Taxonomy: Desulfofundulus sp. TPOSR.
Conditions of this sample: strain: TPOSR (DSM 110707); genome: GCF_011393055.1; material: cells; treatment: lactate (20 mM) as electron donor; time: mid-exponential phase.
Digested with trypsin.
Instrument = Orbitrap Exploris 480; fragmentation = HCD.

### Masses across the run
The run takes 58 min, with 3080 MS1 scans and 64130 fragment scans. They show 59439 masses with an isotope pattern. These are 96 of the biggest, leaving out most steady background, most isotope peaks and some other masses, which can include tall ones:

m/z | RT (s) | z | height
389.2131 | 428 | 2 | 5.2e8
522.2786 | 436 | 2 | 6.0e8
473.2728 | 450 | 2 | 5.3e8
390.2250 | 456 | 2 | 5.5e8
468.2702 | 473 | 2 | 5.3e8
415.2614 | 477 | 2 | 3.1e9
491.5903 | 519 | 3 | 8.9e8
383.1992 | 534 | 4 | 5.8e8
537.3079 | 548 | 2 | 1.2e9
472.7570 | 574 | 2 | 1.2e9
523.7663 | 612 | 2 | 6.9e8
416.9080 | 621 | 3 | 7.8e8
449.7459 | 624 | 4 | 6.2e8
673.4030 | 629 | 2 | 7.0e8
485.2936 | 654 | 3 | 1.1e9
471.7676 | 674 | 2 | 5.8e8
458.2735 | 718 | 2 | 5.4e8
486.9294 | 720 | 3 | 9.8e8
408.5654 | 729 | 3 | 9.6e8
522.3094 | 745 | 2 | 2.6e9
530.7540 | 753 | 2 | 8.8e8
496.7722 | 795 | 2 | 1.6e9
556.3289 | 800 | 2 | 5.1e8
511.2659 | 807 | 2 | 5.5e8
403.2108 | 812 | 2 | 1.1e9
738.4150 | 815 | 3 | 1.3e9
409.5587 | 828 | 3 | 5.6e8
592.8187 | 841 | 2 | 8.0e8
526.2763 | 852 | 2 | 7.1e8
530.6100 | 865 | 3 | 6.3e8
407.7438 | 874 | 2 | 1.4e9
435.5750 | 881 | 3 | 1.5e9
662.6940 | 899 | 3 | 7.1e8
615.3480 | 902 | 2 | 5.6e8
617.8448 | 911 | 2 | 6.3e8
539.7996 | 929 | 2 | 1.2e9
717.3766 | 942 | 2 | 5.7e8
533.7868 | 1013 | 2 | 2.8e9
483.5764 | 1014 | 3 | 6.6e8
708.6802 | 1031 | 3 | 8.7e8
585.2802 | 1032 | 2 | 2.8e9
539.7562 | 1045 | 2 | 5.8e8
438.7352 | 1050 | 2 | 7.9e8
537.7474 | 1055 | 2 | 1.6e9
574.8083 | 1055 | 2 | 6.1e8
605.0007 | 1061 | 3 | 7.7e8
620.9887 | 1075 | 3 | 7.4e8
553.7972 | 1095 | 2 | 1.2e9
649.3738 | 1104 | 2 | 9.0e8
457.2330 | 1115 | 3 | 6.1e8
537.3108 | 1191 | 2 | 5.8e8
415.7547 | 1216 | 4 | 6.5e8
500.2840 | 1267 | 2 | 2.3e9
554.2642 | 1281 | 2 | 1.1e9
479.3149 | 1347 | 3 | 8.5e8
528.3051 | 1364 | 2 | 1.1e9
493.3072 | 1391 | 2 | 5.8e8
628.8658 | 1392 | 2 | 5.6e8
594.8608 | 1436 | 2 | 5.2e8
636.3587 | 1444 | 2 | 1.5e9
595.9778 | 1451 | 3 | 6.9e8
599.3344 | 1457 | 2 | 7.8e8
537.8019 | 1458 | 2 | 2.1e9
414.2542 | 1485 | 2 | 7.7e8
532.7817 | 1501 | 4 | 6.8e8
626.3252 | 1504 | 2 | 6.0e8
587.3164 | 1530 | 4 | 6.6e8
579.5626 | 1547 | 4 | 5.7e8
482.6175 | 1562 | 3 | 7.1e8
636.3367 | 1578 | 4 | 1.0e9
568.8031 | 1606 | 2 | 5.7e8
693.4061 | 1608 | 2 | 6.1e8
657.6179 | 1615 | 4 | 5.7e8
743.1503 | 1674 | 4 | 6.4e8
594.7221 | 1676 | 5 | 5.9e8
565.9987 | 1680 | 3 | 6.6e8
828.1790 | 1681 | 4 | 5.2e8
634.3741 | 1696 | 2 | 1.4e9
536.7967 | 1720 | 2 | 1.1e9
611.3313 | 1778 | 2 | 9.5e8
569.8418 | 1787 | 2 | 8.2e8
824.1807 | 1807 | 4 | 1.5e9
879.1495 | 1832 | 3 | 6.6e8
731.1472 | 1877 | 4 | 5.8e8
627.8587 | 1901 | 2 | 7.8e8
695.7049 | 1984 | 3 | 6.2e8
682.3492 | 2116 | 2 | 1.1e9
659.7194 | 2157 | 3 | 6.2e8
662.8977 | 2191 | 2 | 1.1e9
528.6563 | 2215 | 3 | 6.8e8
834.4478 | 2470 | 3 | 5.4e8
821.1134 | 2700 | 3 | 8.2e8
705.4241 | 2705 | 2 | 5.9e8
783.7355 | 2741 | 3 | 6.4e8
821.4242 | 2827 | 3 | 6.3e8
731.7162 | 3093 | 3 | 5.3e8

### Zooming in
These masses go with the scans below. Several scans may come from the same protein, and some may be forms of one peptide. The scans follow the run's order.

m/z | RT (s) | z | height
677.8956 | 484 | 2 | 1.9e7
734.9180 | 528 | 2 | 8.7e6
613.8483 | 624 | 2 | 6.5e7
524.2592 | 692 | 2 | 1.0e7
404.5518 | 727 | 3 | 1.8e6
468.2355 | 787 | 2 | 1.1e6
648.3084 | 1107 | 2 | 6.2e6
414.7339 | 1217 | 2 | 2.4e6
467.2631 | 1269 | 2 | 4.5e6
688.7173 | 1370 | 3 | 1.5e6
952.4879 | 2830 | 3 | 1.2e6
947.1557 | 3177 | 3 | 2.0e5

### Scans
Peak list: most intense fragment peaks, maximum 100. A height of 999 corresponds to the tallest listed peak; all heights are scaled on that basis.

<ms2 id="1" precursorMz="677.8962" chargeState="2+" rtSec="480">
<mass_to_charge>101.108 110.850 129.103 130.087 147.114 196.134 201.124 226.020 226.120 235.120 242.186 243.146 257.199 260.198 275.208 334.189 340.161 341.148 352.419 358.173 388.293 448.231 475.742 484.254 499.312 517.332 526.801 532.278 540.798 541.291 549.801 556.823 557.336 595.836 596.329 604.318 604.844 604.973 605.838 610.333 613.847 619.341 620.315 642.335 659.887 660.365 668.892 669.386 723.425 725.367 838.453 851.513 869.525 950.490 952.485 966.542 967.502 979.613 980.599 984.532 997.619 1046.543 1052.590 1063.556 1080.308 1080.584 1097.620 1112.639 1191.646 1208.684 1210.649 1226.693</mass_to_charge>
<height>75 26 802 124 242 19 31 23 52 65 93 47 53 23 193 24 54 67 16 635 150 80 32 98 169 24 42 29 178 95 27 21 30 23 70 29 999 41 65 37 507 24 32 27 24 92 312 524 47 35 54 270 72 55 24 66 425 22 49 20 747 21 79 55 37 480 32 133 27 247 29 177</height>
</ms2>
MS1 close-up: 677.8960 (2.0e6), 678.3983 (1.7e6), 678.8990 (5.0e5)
Ranked matches: {"KNDPNRIELKK": 0.99}
From: Large ribosomal subunit protein bL33 (rpmG, A0A1M6LZV6, Desulfofundulus thermosubterraneus)
Annotation: 101.11 [a1]; 129.10 [y1-H2O]; 130.09 [y1-NH3]; 147.11 [y1]; 226.12 [b2-NH3]; 242.19 [internal LK]; 243.15 [b2]; 257.20 [y2-H2O]; 275.21 [y2]; 340.16 [b3-H2O]; 341.15 [b3-NH3]; 358.17 [b3]; 388.29 [y3]; 475.74 [b8-NH3++]; 484.25 [b8++]; 499.31 [y8++]; 517.33 [y4]; 532.28 [b9-NH3++]; 540.80 [b9++]; 556.82 [y9++]; 595.84 [b10-H2O++]; 596.33 [b10-NH3++]; 604.84 [b10++]; 610.33 [internal PNRIE]; 613.85 [y10++]; 668.89 [precursor-H2O++]; 669.39 [precursor-NH3++]; 725.37 [b6]; 838.45 [b7]; 967.50 [b8]; 979.61 [y8-H2O]; 980.60 [y8-NH3]; 997.62 [y8]; 1052.59 [a9]; 1063.56 [b9-NH3]; 1080.58 [b9]; 1112.64 [y9]; 1191.65 [b10-NH3]; 1208.68 [b10]; 1226.69 [y10]

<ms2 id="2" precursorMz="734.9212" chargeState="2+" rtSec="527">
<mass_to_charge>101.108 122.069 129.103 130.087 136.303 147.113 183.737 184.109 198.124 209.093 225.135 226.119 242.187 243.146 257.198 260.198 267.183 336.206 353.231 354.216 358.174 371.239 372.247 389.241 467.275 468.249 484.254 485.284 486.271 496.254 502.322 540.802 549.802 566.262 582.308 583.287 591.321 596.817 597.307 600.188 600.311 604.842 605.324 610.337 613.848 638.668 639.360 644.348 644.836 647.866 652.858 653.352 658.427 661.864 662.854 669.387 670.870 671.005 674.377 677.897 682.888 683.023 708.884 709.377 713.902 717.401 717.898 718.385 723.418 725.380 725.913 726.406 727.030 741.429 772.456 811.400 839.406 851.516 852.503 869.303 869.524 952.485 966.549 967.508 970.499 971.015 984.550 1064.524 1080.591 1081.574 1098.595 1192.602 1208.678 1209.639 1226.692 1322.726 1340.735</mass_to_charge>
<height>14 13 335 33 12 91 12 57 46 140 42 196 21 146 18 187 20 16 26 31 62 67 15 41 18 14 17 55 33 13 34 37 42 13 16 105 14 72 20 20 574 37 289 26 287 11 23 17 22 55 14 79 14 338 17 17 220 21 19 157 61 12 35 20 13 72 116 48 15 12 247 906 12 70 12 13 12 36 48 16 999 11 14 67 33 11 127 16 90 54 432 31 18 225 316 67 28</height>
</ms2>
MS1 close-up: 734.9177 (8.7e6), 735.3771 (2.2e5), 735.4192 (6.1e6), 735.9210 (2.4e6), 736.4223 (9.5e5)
Ranked matches: {"NKKNDPNRIELK": 0.99}
From: Large ribosomal subunit protein bL33 (rpmG, A0A1M6LZV6, Desulfofundulus thermosubterraneus)
Annotation: 101.11 [immonium K]; 129.10 [y1-H2O]; 130.09 [y1-NH3]; 147.11 [y1]; 225.14 [b2-H2O]; 226.12 [b2-NH3]; 242.19 [y2-H2O]; 243.15 [b2]; 257.20 [internal KK]; 260.20 [y2]; 353.23 [b3-H2O]; 354.22 [b3-NH3]; 358.17 [internal KND]; 371.24 [b3]; 389.24 [y3]; 467.28 [b4-H2O]; 484.25 [b8++]; 485.28 [b4]; 486.27 [internal KKND]; 502.32 [y4]; 540.80 [b9++]; 549.80 [y9++]; 583.29 [b5-NH3]; 600.31 [b5]; 604.84 [y10-H2O++]; 605.32 [b10++]; 610.34 [internal PNRIE]; 613.85 [y10++]; 652.86 [b11-H2O++]; 653.35 [b11-NH3++]; 658.43 [y5]; 661.86 [b11++]; 669.39 [y11-NH3++]; 677.90 [y11++]; 723.42 [internal PNRIEL]; 725.91 [precursor-H2O++]; 726.41 [precursor-NH3++]; 811.40 [b7]; 851.52 [y7-H2O]; 852.50 [y7-NH3]; 869.52 [y7]; 966.55 [y8-H2O]; 967.51 [b8]; 984.55 [y8]; 1080.59 [b9]; 1081.57 [y9-NH3]; 1098.60 [y9]; 1192.60 [b10-NH3]; 1208.68 [y10-H2O]; 1209.64 [b10]; 1226.69 [y10]; 1322.73 [b11]

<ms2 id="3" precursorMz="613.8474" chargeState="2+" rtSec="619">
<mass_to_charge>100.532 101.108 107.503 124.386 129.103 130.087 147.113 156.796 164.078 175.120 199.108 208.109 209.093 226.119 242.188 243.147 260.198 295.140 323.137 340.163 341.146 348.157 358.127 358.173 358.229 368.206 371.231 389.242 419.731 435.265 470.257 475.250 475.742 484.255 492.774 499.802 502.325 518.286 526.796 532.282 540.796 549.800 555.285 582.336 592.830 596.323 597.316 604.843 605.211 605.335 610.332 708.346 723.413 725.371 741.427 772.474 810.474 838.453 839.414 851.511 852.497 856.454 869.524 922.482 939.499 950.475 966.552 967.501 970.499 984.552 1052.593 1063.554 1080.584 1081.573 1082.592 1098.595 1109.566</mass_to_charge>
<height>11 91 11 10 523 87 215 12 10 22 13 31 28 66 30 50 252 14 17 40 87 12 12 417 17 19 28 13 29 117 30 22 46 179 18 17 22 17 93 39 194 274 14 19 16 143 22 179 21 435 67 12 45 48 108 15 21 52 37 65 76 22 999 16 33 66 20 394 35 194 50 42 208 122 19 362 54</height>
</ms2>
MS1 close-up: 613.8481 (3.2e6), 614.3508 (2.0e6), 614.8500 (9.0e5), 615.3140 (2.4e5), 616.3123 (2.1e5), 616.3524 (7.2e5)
Relative to scan 1, the neutral mass is about 128.10 Da lighter. Recurring here: that scan's b3, b6, b7, b8, b8++, b9, b9++ and y1. Moved by the same mass, divided by the ion's charge: that scan's y3 to 260.20 (y2 here), y4 to 389.24 (y3 here), y8 to 869.52 (y7 here), y8++ to 435.27 (y7++ here), y9 to 984.55 (y8 here).
Ranked matches: {"KNDPNRIELK": 0.99}
From: Large ribosomal subunit protein bL33 (rpmG, A0A1M6LZV6, Desulfofundulus thermosubterraneus)
Annotation: 101.11 [a1]; 129.10 [y1-H2O]; 130.09 [y1-NH3]; 147.11 [y1]; 226.12 [b2-NH3]; 242.19 [y2-H2O]; 243.15 [b2]; 260.20 [y2]; 340.16 [b3-H2O]; 341.15 [b3-NH3]; 358.17 [b3]; 368.21 [internal PNR]; 371.23 [y3-H2O]; 389.24 [y3]; 419.73 [b7++]; 435.27 [y7++]; 475.25 [b8-H2O++]; 475.74 [b8-NH3++]; 484.26 [b8++]; 492.77 [y8++]; 502.33 [y4]; 532.28 [b9-NH3++]; 540.80 [b9++]; 549.80 [y9++]; 604.84 [precursor-H2O++]; 605.34 [precursor-NH3++]; 610.33 [internal PNRIE]; 708.35 [b6-NH3]; 723.41 [internal PNRIEL]; 725.37 [b6]; 772.47 [y6]; 838.45 [b7]; 851.51 [y7-H2O]; 852.50 [y7-NH3]; 869.52 [y7]; 939.50 [a8]; 950.48 [b8-NH3]; 967.50 [b8]; 984.55 [y8]; 1052.59 [a9]; 1063.55 [b9-NH3]; 1080.58 [b9]; 1081.57 [y9-NH3]; 1098.60 [y9]

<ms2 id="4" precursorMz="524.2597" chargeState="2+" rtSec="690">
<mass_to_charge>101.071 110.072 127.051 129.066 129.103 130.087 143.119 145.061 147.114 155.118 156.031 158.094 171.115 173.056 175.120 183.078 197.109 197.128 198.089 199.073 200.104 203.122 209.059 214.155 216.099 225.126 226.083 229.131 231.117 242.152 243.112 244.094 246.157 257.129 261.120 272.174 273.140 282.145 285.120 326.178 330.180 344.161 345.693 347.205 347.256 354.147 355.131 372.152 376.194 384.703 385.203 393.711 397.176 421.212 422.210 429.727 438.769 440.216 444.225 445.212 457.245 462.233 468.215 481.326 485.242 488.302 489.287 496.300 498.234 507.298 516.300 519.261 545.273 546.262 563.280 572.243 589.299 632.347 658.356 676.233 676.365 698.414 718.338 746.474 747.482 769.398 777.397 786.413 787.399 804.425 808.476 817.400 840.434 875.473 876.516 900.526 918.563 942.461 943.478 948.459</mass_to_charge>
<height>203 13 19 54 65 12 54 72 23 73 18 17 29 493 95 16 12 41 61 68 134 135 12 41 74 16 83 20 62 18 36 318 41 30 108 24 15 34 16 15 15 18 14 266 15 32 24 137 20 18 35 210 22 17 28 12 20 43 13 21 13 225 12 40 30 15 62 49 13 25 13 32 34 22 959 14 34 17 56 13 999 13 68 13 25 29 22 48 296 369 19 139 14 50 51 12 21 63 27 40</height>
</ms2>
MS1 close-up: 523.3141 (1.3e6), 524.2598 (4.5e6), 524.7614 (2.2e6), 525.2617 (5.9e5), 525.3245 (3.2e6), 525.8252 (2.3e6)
Ranked matches: {"N[+0.9840]GAQLTDTAR": 0.98}
From: Small ribosomal subunit protein bS16 (rpsP, A0A1M6KU97, Desulfofundulus thermosubterraneus)
Annotation: 101.07 [immonium Q]; 129.07 [internal GA]; 145.06 [a2]; 156.03 [b2-NH3]; 158.09 [y1-NH3]; 173.06 [b2]; 175.12 [y1]; 200.10 [internal AQ]; 214.16 [internal QL-CO]; 216.10 [a3]; 226.08 [b3-H2O]; 229.13 [y2-NH3]; 242.15 [internal QL]; 244.09 [b3]; 246.16 [y2]; 273.14 [y5-H2O++]; 282.15 [y5++]; 330.18 [y3-NH3]; 344.16 [a4]; 347.21 [y3]; 372.15 [b4]; 393.71 [y7-H2O++]; 444.23 [y4-H2O]; 457.25 [a5]; 462.23 [y4]; 468.22 [b5-NH3]; 485.24 [b5]; 545.27 [y5-H2O]; 563.28 [y5]; 658.36 [y6-H2O]; 676.37 [y6]; 786.41 [y7-H2O]; 787.40 [y7-NH3]; 804.43 [y7]

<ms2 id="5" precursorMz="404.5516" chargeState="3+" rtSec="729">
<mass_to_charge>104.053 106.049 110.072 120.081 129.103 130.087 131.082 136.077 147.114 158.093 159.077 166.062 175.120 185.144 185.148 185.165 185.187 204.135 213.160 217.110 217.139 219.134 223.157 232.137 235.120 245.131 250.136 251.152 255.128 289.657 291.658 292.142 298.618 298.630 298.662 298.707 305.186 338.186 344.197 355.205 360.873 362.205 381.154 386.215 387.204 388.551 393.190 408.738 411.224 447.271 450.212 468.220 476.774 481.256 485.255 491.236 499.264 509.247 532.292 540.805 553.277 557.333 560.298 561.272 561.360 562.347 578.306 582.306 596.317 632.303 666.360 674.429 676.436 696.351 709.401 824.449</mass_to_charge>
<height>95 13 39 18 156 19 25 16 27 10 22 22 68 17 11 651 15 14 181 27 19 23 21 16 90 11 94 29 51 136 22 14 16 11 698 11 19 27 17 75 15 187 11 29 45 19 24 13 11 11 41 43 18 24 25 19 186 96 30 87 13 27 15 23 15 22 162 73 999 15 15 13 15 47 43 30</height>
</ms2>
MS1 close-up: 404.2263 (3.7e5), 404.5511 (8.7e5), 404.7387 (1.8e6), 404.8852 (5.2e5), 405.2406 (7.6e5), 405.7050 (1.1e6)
Ranked matches: {"MGAKKNPFYR": 0.99}
From: Small ribosomal subunit protein bS16 (rpsP, A0A1M6KU97, Desulfofundulus thermosubterraneus)
Annotation: 104.05 [immonium M]; 120.08 [immonium F]; 136.08 [immonium Y]; 158.09 [y1-NH3]; 175.12 [y1]; 250.14 [b5-NH3++]; 291.66 [y4++]; 338.19 [y2]; 360.87 [y9+++]; 468.22 [y3-NH3]; 476.77 [y7++]; 485.26 [y3]; 532.29 [y9-NH3++]; 540.81 [y9++]; 582.31 [y4]; 696.35 [y5]; 824.45 [y6]

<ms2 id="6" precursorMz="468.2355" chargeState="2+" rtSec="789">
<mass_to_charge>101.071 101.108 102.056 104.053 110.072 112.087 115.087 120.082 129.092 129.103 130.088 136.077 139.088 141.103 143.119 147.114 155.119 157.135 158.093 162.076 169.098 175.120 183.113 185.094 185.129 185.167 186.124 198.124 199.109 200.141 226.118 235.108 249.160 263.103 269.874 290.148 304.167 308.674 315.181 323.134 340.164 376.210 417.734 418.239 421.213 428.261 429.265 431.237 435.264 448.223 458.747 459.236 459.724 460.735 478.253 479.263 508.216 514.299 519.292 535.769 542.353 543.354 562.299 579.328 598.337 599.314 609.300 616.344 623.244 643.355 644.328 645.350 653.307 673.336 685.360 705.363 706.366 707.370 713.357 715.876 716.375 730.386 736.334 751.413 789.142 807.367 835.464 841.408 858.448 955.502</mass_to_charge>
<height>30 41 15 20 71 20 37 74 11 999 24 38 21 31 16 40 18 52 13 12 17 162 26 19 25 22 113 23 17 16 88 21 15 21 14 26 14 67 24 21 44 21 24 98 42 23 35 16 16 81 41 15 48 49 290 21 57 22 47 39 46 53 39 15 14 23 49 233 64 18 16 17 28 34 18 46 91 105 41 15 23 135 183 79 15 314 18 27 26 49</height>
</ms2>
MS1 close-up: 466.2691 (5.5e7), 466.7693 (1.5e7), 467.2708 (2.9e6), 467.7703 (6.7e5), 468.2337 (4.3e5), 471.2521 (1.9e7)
Ranked matches: {"KAM[+15.9949]DEIGR": 0.35}
From: Molybdate ABC transporter substrate-binding protein (modA, A0A6N7IMC6, Desulfofundulus thermobenzoicus), if the peptide is right
Annotation: 101.11 [a1]; 102.06 [immonium E]; 104.05 [immonium M]; 112.09 [immonium R-NH3]; 158.09 [y1-NH3]; 175.12 [y1]; 183.11 [b2-NH3]; 200.14 [b2]; 459.24 [precursor-H2O++]; 459.72 [precursor-NH3++]; 736.33 [y6]; 807.37 [y7]

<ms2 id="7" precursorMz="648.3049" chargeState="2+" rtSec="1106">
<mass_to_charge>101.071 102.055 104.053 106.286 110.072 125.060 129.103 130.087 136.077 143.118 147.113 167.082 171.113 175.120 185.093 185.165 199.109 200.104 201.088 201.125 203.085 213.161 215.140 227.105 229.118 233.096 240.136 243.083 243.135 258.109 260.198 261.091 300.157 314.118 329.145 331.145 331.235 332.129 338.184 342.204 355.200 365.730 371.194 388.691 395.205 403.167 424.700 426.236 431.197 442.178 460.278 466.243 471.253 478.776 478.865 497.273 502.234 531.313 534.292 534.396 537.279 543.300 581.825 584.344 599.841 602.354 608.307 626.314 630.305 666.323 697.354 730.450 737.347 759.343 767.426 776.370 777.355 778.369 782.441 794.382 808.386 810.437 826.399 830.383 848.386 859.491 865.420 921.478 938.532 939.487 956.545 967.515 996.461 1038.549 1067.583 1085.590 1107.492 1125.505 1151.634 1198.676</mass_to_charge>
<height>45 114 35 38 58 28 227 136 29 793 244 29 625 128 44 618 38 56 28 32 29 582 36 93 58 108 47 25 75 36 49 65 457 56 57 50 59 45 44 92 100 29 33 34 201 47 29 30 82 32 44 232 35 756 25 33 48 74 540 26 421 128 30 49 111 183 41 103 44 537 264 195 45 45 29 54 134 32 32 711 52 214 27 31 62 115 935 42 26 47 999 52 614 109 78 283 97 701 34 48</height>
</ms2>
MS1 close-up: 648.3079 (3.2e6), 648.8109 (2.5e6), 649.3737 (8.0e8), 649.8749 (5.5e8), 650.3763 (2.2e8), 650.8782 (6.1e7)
Ranked matches: unassigned

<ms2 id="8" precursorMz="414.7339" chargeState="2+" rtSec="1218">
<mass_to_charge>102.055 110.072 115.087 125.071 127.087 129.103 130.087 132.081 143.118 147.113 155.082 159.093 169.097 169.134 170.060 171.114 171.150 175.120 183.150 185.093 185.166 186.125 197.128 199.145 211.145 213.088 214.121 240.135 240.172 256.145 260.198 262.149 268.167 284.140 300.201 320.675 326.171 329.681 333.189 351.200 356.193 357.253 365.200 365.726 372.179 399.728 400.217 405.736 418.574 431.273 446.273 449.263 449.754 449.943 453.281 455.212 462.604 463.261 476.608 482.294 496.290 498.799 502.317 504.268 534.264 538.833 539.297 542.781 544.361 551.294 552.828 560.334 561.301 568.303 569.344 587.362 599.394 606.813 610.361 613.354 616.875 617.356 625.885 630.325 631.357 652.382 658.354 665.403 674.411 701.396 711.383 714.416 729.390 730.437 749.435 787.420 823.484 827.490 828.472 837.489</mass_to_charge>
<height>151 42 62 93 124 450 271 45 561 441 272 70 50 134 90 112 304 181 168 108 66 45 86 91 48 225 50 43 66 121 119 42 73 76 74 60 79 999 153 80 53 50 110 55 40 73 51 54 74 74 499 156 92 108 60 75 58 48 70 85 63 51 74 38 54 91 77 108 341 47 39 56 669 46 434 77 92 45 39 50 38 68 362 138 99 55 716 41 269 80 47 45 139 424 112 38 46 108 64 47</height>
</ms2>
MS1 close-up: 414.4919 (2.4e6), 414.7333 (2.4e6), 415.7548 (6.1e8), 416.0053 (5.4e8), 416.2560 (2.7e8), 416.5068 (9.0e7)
Ranked matches: {"GLPDLASR": 0.99}
From: Cell division protein FtsA (ftsA, A0A1M6CEA1, Desulfofundulus thermosubterraneus)
Annotation: 143.12 [a2]; 171.11 [b2]; 175.12 [y1]; 240.17 [a3]; 262.15 [y2]; 268.17 [b3]; 320.68 [y6-H2O++]; 326.17 [internal LPD]; 329.68 [y6++]; 333.19 [y3]; 446.27 [y4]; 561.30 [y5]; 658.35 [y6]

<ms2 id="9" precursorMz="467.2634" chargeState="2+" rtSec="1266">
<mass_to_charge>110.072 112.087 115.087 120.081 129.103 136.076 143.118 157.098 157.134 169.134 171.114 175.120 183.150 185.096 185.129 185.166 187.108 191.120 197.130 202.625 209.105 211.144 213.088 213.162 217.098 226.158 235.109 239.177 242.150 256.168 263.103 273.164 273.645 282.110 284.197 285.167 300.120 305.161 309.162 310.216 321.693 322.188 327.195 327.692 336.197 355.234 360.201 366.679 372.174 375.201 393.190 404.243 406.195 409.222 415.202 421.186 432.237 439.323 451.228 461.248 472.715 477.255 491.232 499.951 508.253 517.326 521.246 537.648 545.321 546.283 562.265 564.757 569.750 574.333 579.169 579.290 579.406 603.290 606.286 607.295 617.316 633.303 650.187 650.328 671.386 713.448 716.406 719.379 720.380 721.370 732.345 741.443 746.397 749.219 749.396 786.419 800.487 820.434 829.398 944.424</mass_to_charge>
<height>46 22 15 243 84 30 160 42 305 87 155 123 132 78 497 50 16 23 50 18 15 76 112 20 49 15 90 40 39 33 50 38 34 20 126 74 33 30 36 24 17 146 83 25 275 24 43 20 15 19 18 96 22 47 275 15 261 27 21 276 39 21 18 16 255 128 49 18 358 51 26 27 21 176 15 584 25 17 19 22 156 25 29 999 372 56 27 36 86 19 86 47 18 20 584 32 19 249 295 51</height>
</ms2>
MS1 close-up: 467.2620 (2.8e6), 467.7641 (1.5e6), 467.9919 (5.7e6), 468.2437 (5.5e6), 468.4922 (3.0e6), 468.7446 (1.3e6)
Ranked matches: {"LAVAAGEFR": 0.99}
From: Cell division protein FtsA (ftsA, A0A1M6CEA1, Desulfofundulus thermosubterraneus)
Annotation: 112.09 [immonium R-NH3]; 120.08 [immonium F]; 143.12 [internal AV-CO]; 157.13 [a2]; 171.11 [internal AV]; 175.12 [y1]; 185.13 [b2]; 242.15 [internal AVA]; 284.20 [b3]; 305.16 [y2-NH3]; 322.19 [y2]; 355.23 [b4]; 375.20 [y7++]; 451.23 [y3]; 491.23 [y4-NH3]; 508.25 [y4]; 562.27 [y5-NH3]; 579.29 [y5]; 633.30 [y6-NH3]; 650.33 [y6]; 749.40 [y7]; 820.43 [y8]

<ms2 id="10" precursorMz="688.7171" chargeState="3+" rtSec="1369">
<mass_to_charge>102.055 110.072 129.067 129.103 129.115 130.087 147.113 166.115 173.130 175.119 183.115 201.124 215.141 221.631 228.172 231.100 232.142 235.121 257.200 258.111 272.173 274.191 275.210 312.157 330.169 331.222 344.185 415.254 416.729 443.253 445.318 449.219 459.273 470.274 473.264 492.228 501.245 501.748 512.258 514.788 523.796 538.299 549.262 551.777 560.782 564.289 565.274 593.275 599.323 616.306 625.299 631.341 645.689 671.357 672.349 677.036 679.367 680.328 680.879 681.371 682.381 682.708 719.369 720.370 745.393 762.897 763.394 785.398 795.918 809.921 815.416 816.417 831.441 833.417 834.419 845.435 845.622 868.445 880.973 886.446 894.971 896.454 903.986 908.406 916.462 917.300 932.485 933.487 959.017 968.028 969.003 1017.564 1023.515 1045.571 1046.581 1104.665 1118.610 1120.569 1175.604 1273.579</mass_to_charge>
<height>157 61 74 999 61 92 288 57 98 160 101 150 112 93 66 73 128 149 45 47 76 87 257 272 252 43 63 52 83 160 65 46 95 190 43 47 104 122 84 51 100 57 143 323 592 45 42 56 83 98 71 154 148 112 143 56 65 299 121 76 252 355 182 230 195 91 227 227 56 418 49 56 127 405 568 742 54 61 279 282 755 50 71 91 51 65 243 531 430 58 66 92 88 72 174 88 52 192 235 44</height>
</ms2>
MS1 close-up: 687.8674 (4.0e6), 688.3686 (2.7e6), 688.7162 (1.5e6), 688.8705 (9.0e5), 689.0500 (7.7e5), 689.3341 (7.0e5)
Ranked matches: none found

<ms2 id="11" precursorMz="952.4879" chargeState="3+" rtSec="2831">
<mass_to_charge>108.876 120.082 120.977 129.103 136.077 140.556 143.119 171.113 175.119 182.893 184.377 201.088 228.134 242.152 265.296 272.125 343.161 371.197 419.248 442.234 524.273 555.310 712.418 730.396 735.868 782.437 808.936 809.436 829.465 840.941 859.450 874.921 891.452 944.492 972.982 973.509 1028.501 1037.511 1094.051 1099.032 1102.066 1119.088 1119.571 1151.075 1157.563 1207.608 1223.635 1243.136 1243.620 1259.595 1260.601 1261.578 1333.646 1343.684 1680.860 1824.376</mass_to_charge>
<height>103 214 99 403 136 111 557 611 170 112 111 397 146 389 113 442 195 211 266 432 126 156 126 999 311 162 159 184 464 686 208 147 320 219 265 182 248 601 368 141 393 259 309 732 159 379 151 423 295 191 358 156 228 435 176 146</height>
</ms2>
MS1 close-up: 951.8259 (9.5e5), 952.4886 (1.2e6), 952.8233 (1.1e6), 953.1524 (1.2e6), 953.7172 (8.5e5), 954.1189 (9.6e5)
Ranked matches: {"AVAEALNLEYTPLHE[+14.0157]VM[+15.9949]DVPVDLMR": 0.80, "AVAEALNLEYTPLHEVM[+15.9949]D[+14.0157]VPVDLMR": 0.05}
The doubt is over which residue is modified.
From: Alanine dehydrogenase (ald, A0A6N7IML3, Desulfofundulus thermobenzoicus)
Annotation for the leading candidate: 136.08 [immonium Y]; 143.12 [a2]; 171.11 [b2]; 175.12 [y1]; 201.09 [internal AE]; 228.13 [internal LN]; 242.15 [b3]; 272.13 [internal AEA]; 371.20 [b4]; 419.25 [y3]; 442.23 [b5]; 555.31 [b6]; 730.40 [y6]; 735.87 [y12++]; 782.44 [b8]; 808.94 [y14-CH4SO++]; 809.44 [y14-CH4SO++ M+1]; 829.47 [y7]; 840.94 [y14++]; 859.45 [y15-CH4SO++]; 891.45 [y15++]; 944.49 [y8]; 972.98 [y16++]; 1028.50 [y17-H2O++]; 1037.51 [y17++]; 1094.05 [y18++]; 1151.08 [y19++]; 1207.61 [y20++]; 1243.14 [y21++]; 1333.65 [y11]; 1680.86 [y14]

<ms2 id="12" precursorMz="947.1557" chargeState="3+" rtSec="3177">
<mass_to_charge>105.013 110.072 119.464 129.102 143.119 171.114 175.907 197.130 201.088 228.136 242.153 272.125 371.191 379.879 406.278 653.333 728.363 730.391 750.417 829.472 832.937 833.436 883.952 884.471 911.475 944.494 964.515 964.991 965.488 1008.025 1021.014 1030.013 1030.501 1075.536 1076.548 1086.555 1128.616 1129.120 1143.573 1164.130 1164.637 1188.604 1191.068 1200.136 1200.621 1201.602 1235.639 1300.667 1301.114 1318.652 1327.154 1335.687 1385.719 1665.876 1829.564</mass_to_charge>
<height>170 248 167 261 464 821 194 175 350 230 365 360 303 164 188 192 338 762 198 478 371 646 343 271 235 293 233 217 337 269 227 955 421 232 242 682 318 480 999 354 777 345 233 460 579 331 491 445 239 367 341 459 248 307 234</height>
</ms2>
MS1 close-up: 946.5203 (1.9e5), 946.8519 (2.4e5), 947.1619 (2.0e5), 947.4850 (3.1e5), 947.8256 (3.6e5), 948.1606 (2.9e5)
Ranked matches: {"AVAEALNLEYTPLHE[+14.0157]VMDVPVDLMR": 0.35}
From: Alanine dehydrogenase (ald, A0A6N7IML3, Desulfofundulus thermobenzoicus), if the peptide is right
Annotation: 110.07 [immonium H]; 143.12 [a2]; 171.11 [b2]; 242.15 [b3]; 272.13 [internal AEA]; 371.19 [b4]; 730.39 [y6]; 829.47 [y7]; 832.94 [y14++]; 833.44 [b15++]; 911.48 [b9]; 944.49 [y8]; 964.99 [y16++]; 965.49 [y16++ M+1]; 1021.01 [y17-NH3++]; 1075.54 [y9]; 1076.55 [y9 M+1]; 1385.72 [b13]; 1665.88 [b15]

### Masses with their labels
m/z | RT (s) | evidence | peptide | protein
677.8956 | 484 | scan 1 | KNDPNRIELKK | rpmG
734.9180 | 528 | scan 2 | NKKNDPNRIELK | rpmG
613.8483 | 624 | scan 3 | KNDPNRIELK | rpmG
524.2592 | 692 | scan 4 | N[+0.9840]GAQLTDTAR | rpsP
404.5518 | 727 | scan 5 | MGAKKNPFYR | rpsP
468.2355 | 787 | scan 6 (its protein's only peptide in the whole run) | KAM[+15.9949]DEIGR (only a guess) | modA, if the peptide is right (rests on one peptide)
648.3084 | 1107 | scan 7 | unassigned | -
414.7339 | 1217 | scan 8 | GLPDLASR | ftsA
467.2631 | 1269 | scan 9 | LAVAAGEFR | ftsA
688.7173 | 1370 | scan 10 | unassigned | -
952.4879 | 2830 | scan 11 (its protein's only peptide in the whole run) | AVAEALNLEYTPLHE[+14.0157]VM[+15.9949]DVPVDLMR (site uncertain) | ald (rests on one peptide)
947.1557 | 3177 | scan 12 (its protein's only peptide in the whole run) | AVAEALNLEYTPLHE[+14.0157]VMDVPVDLMR (only a guess) | ald, if the peptide is right (rests on one peptide)

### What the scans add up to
- Scans 1, 2 and 3: 3 peptides of Large ribosomal subunit protein bL33 (rpmG, A0A1M6LZV6, Desulfofundulus thermosubterraneus). These scans cover residues 22-34 of its 49 residues.
- Scans 4 and 5: 2 peptides of Small ribosomal subunit protein bS16 (rpsP, A0A1M6KU97, Desulfofundulus thermosubterraneus). These scans cover residues 10-19 and 62-71 of its 88 residues.
- Scans 8 and 9: 2 peptides of Cell division protein FtsA (ftsA, A0A1M6CEA1, Desulfofundulus thermosubterraneus). These scans cover residues 328-335 and 372-380 of its 405 residues.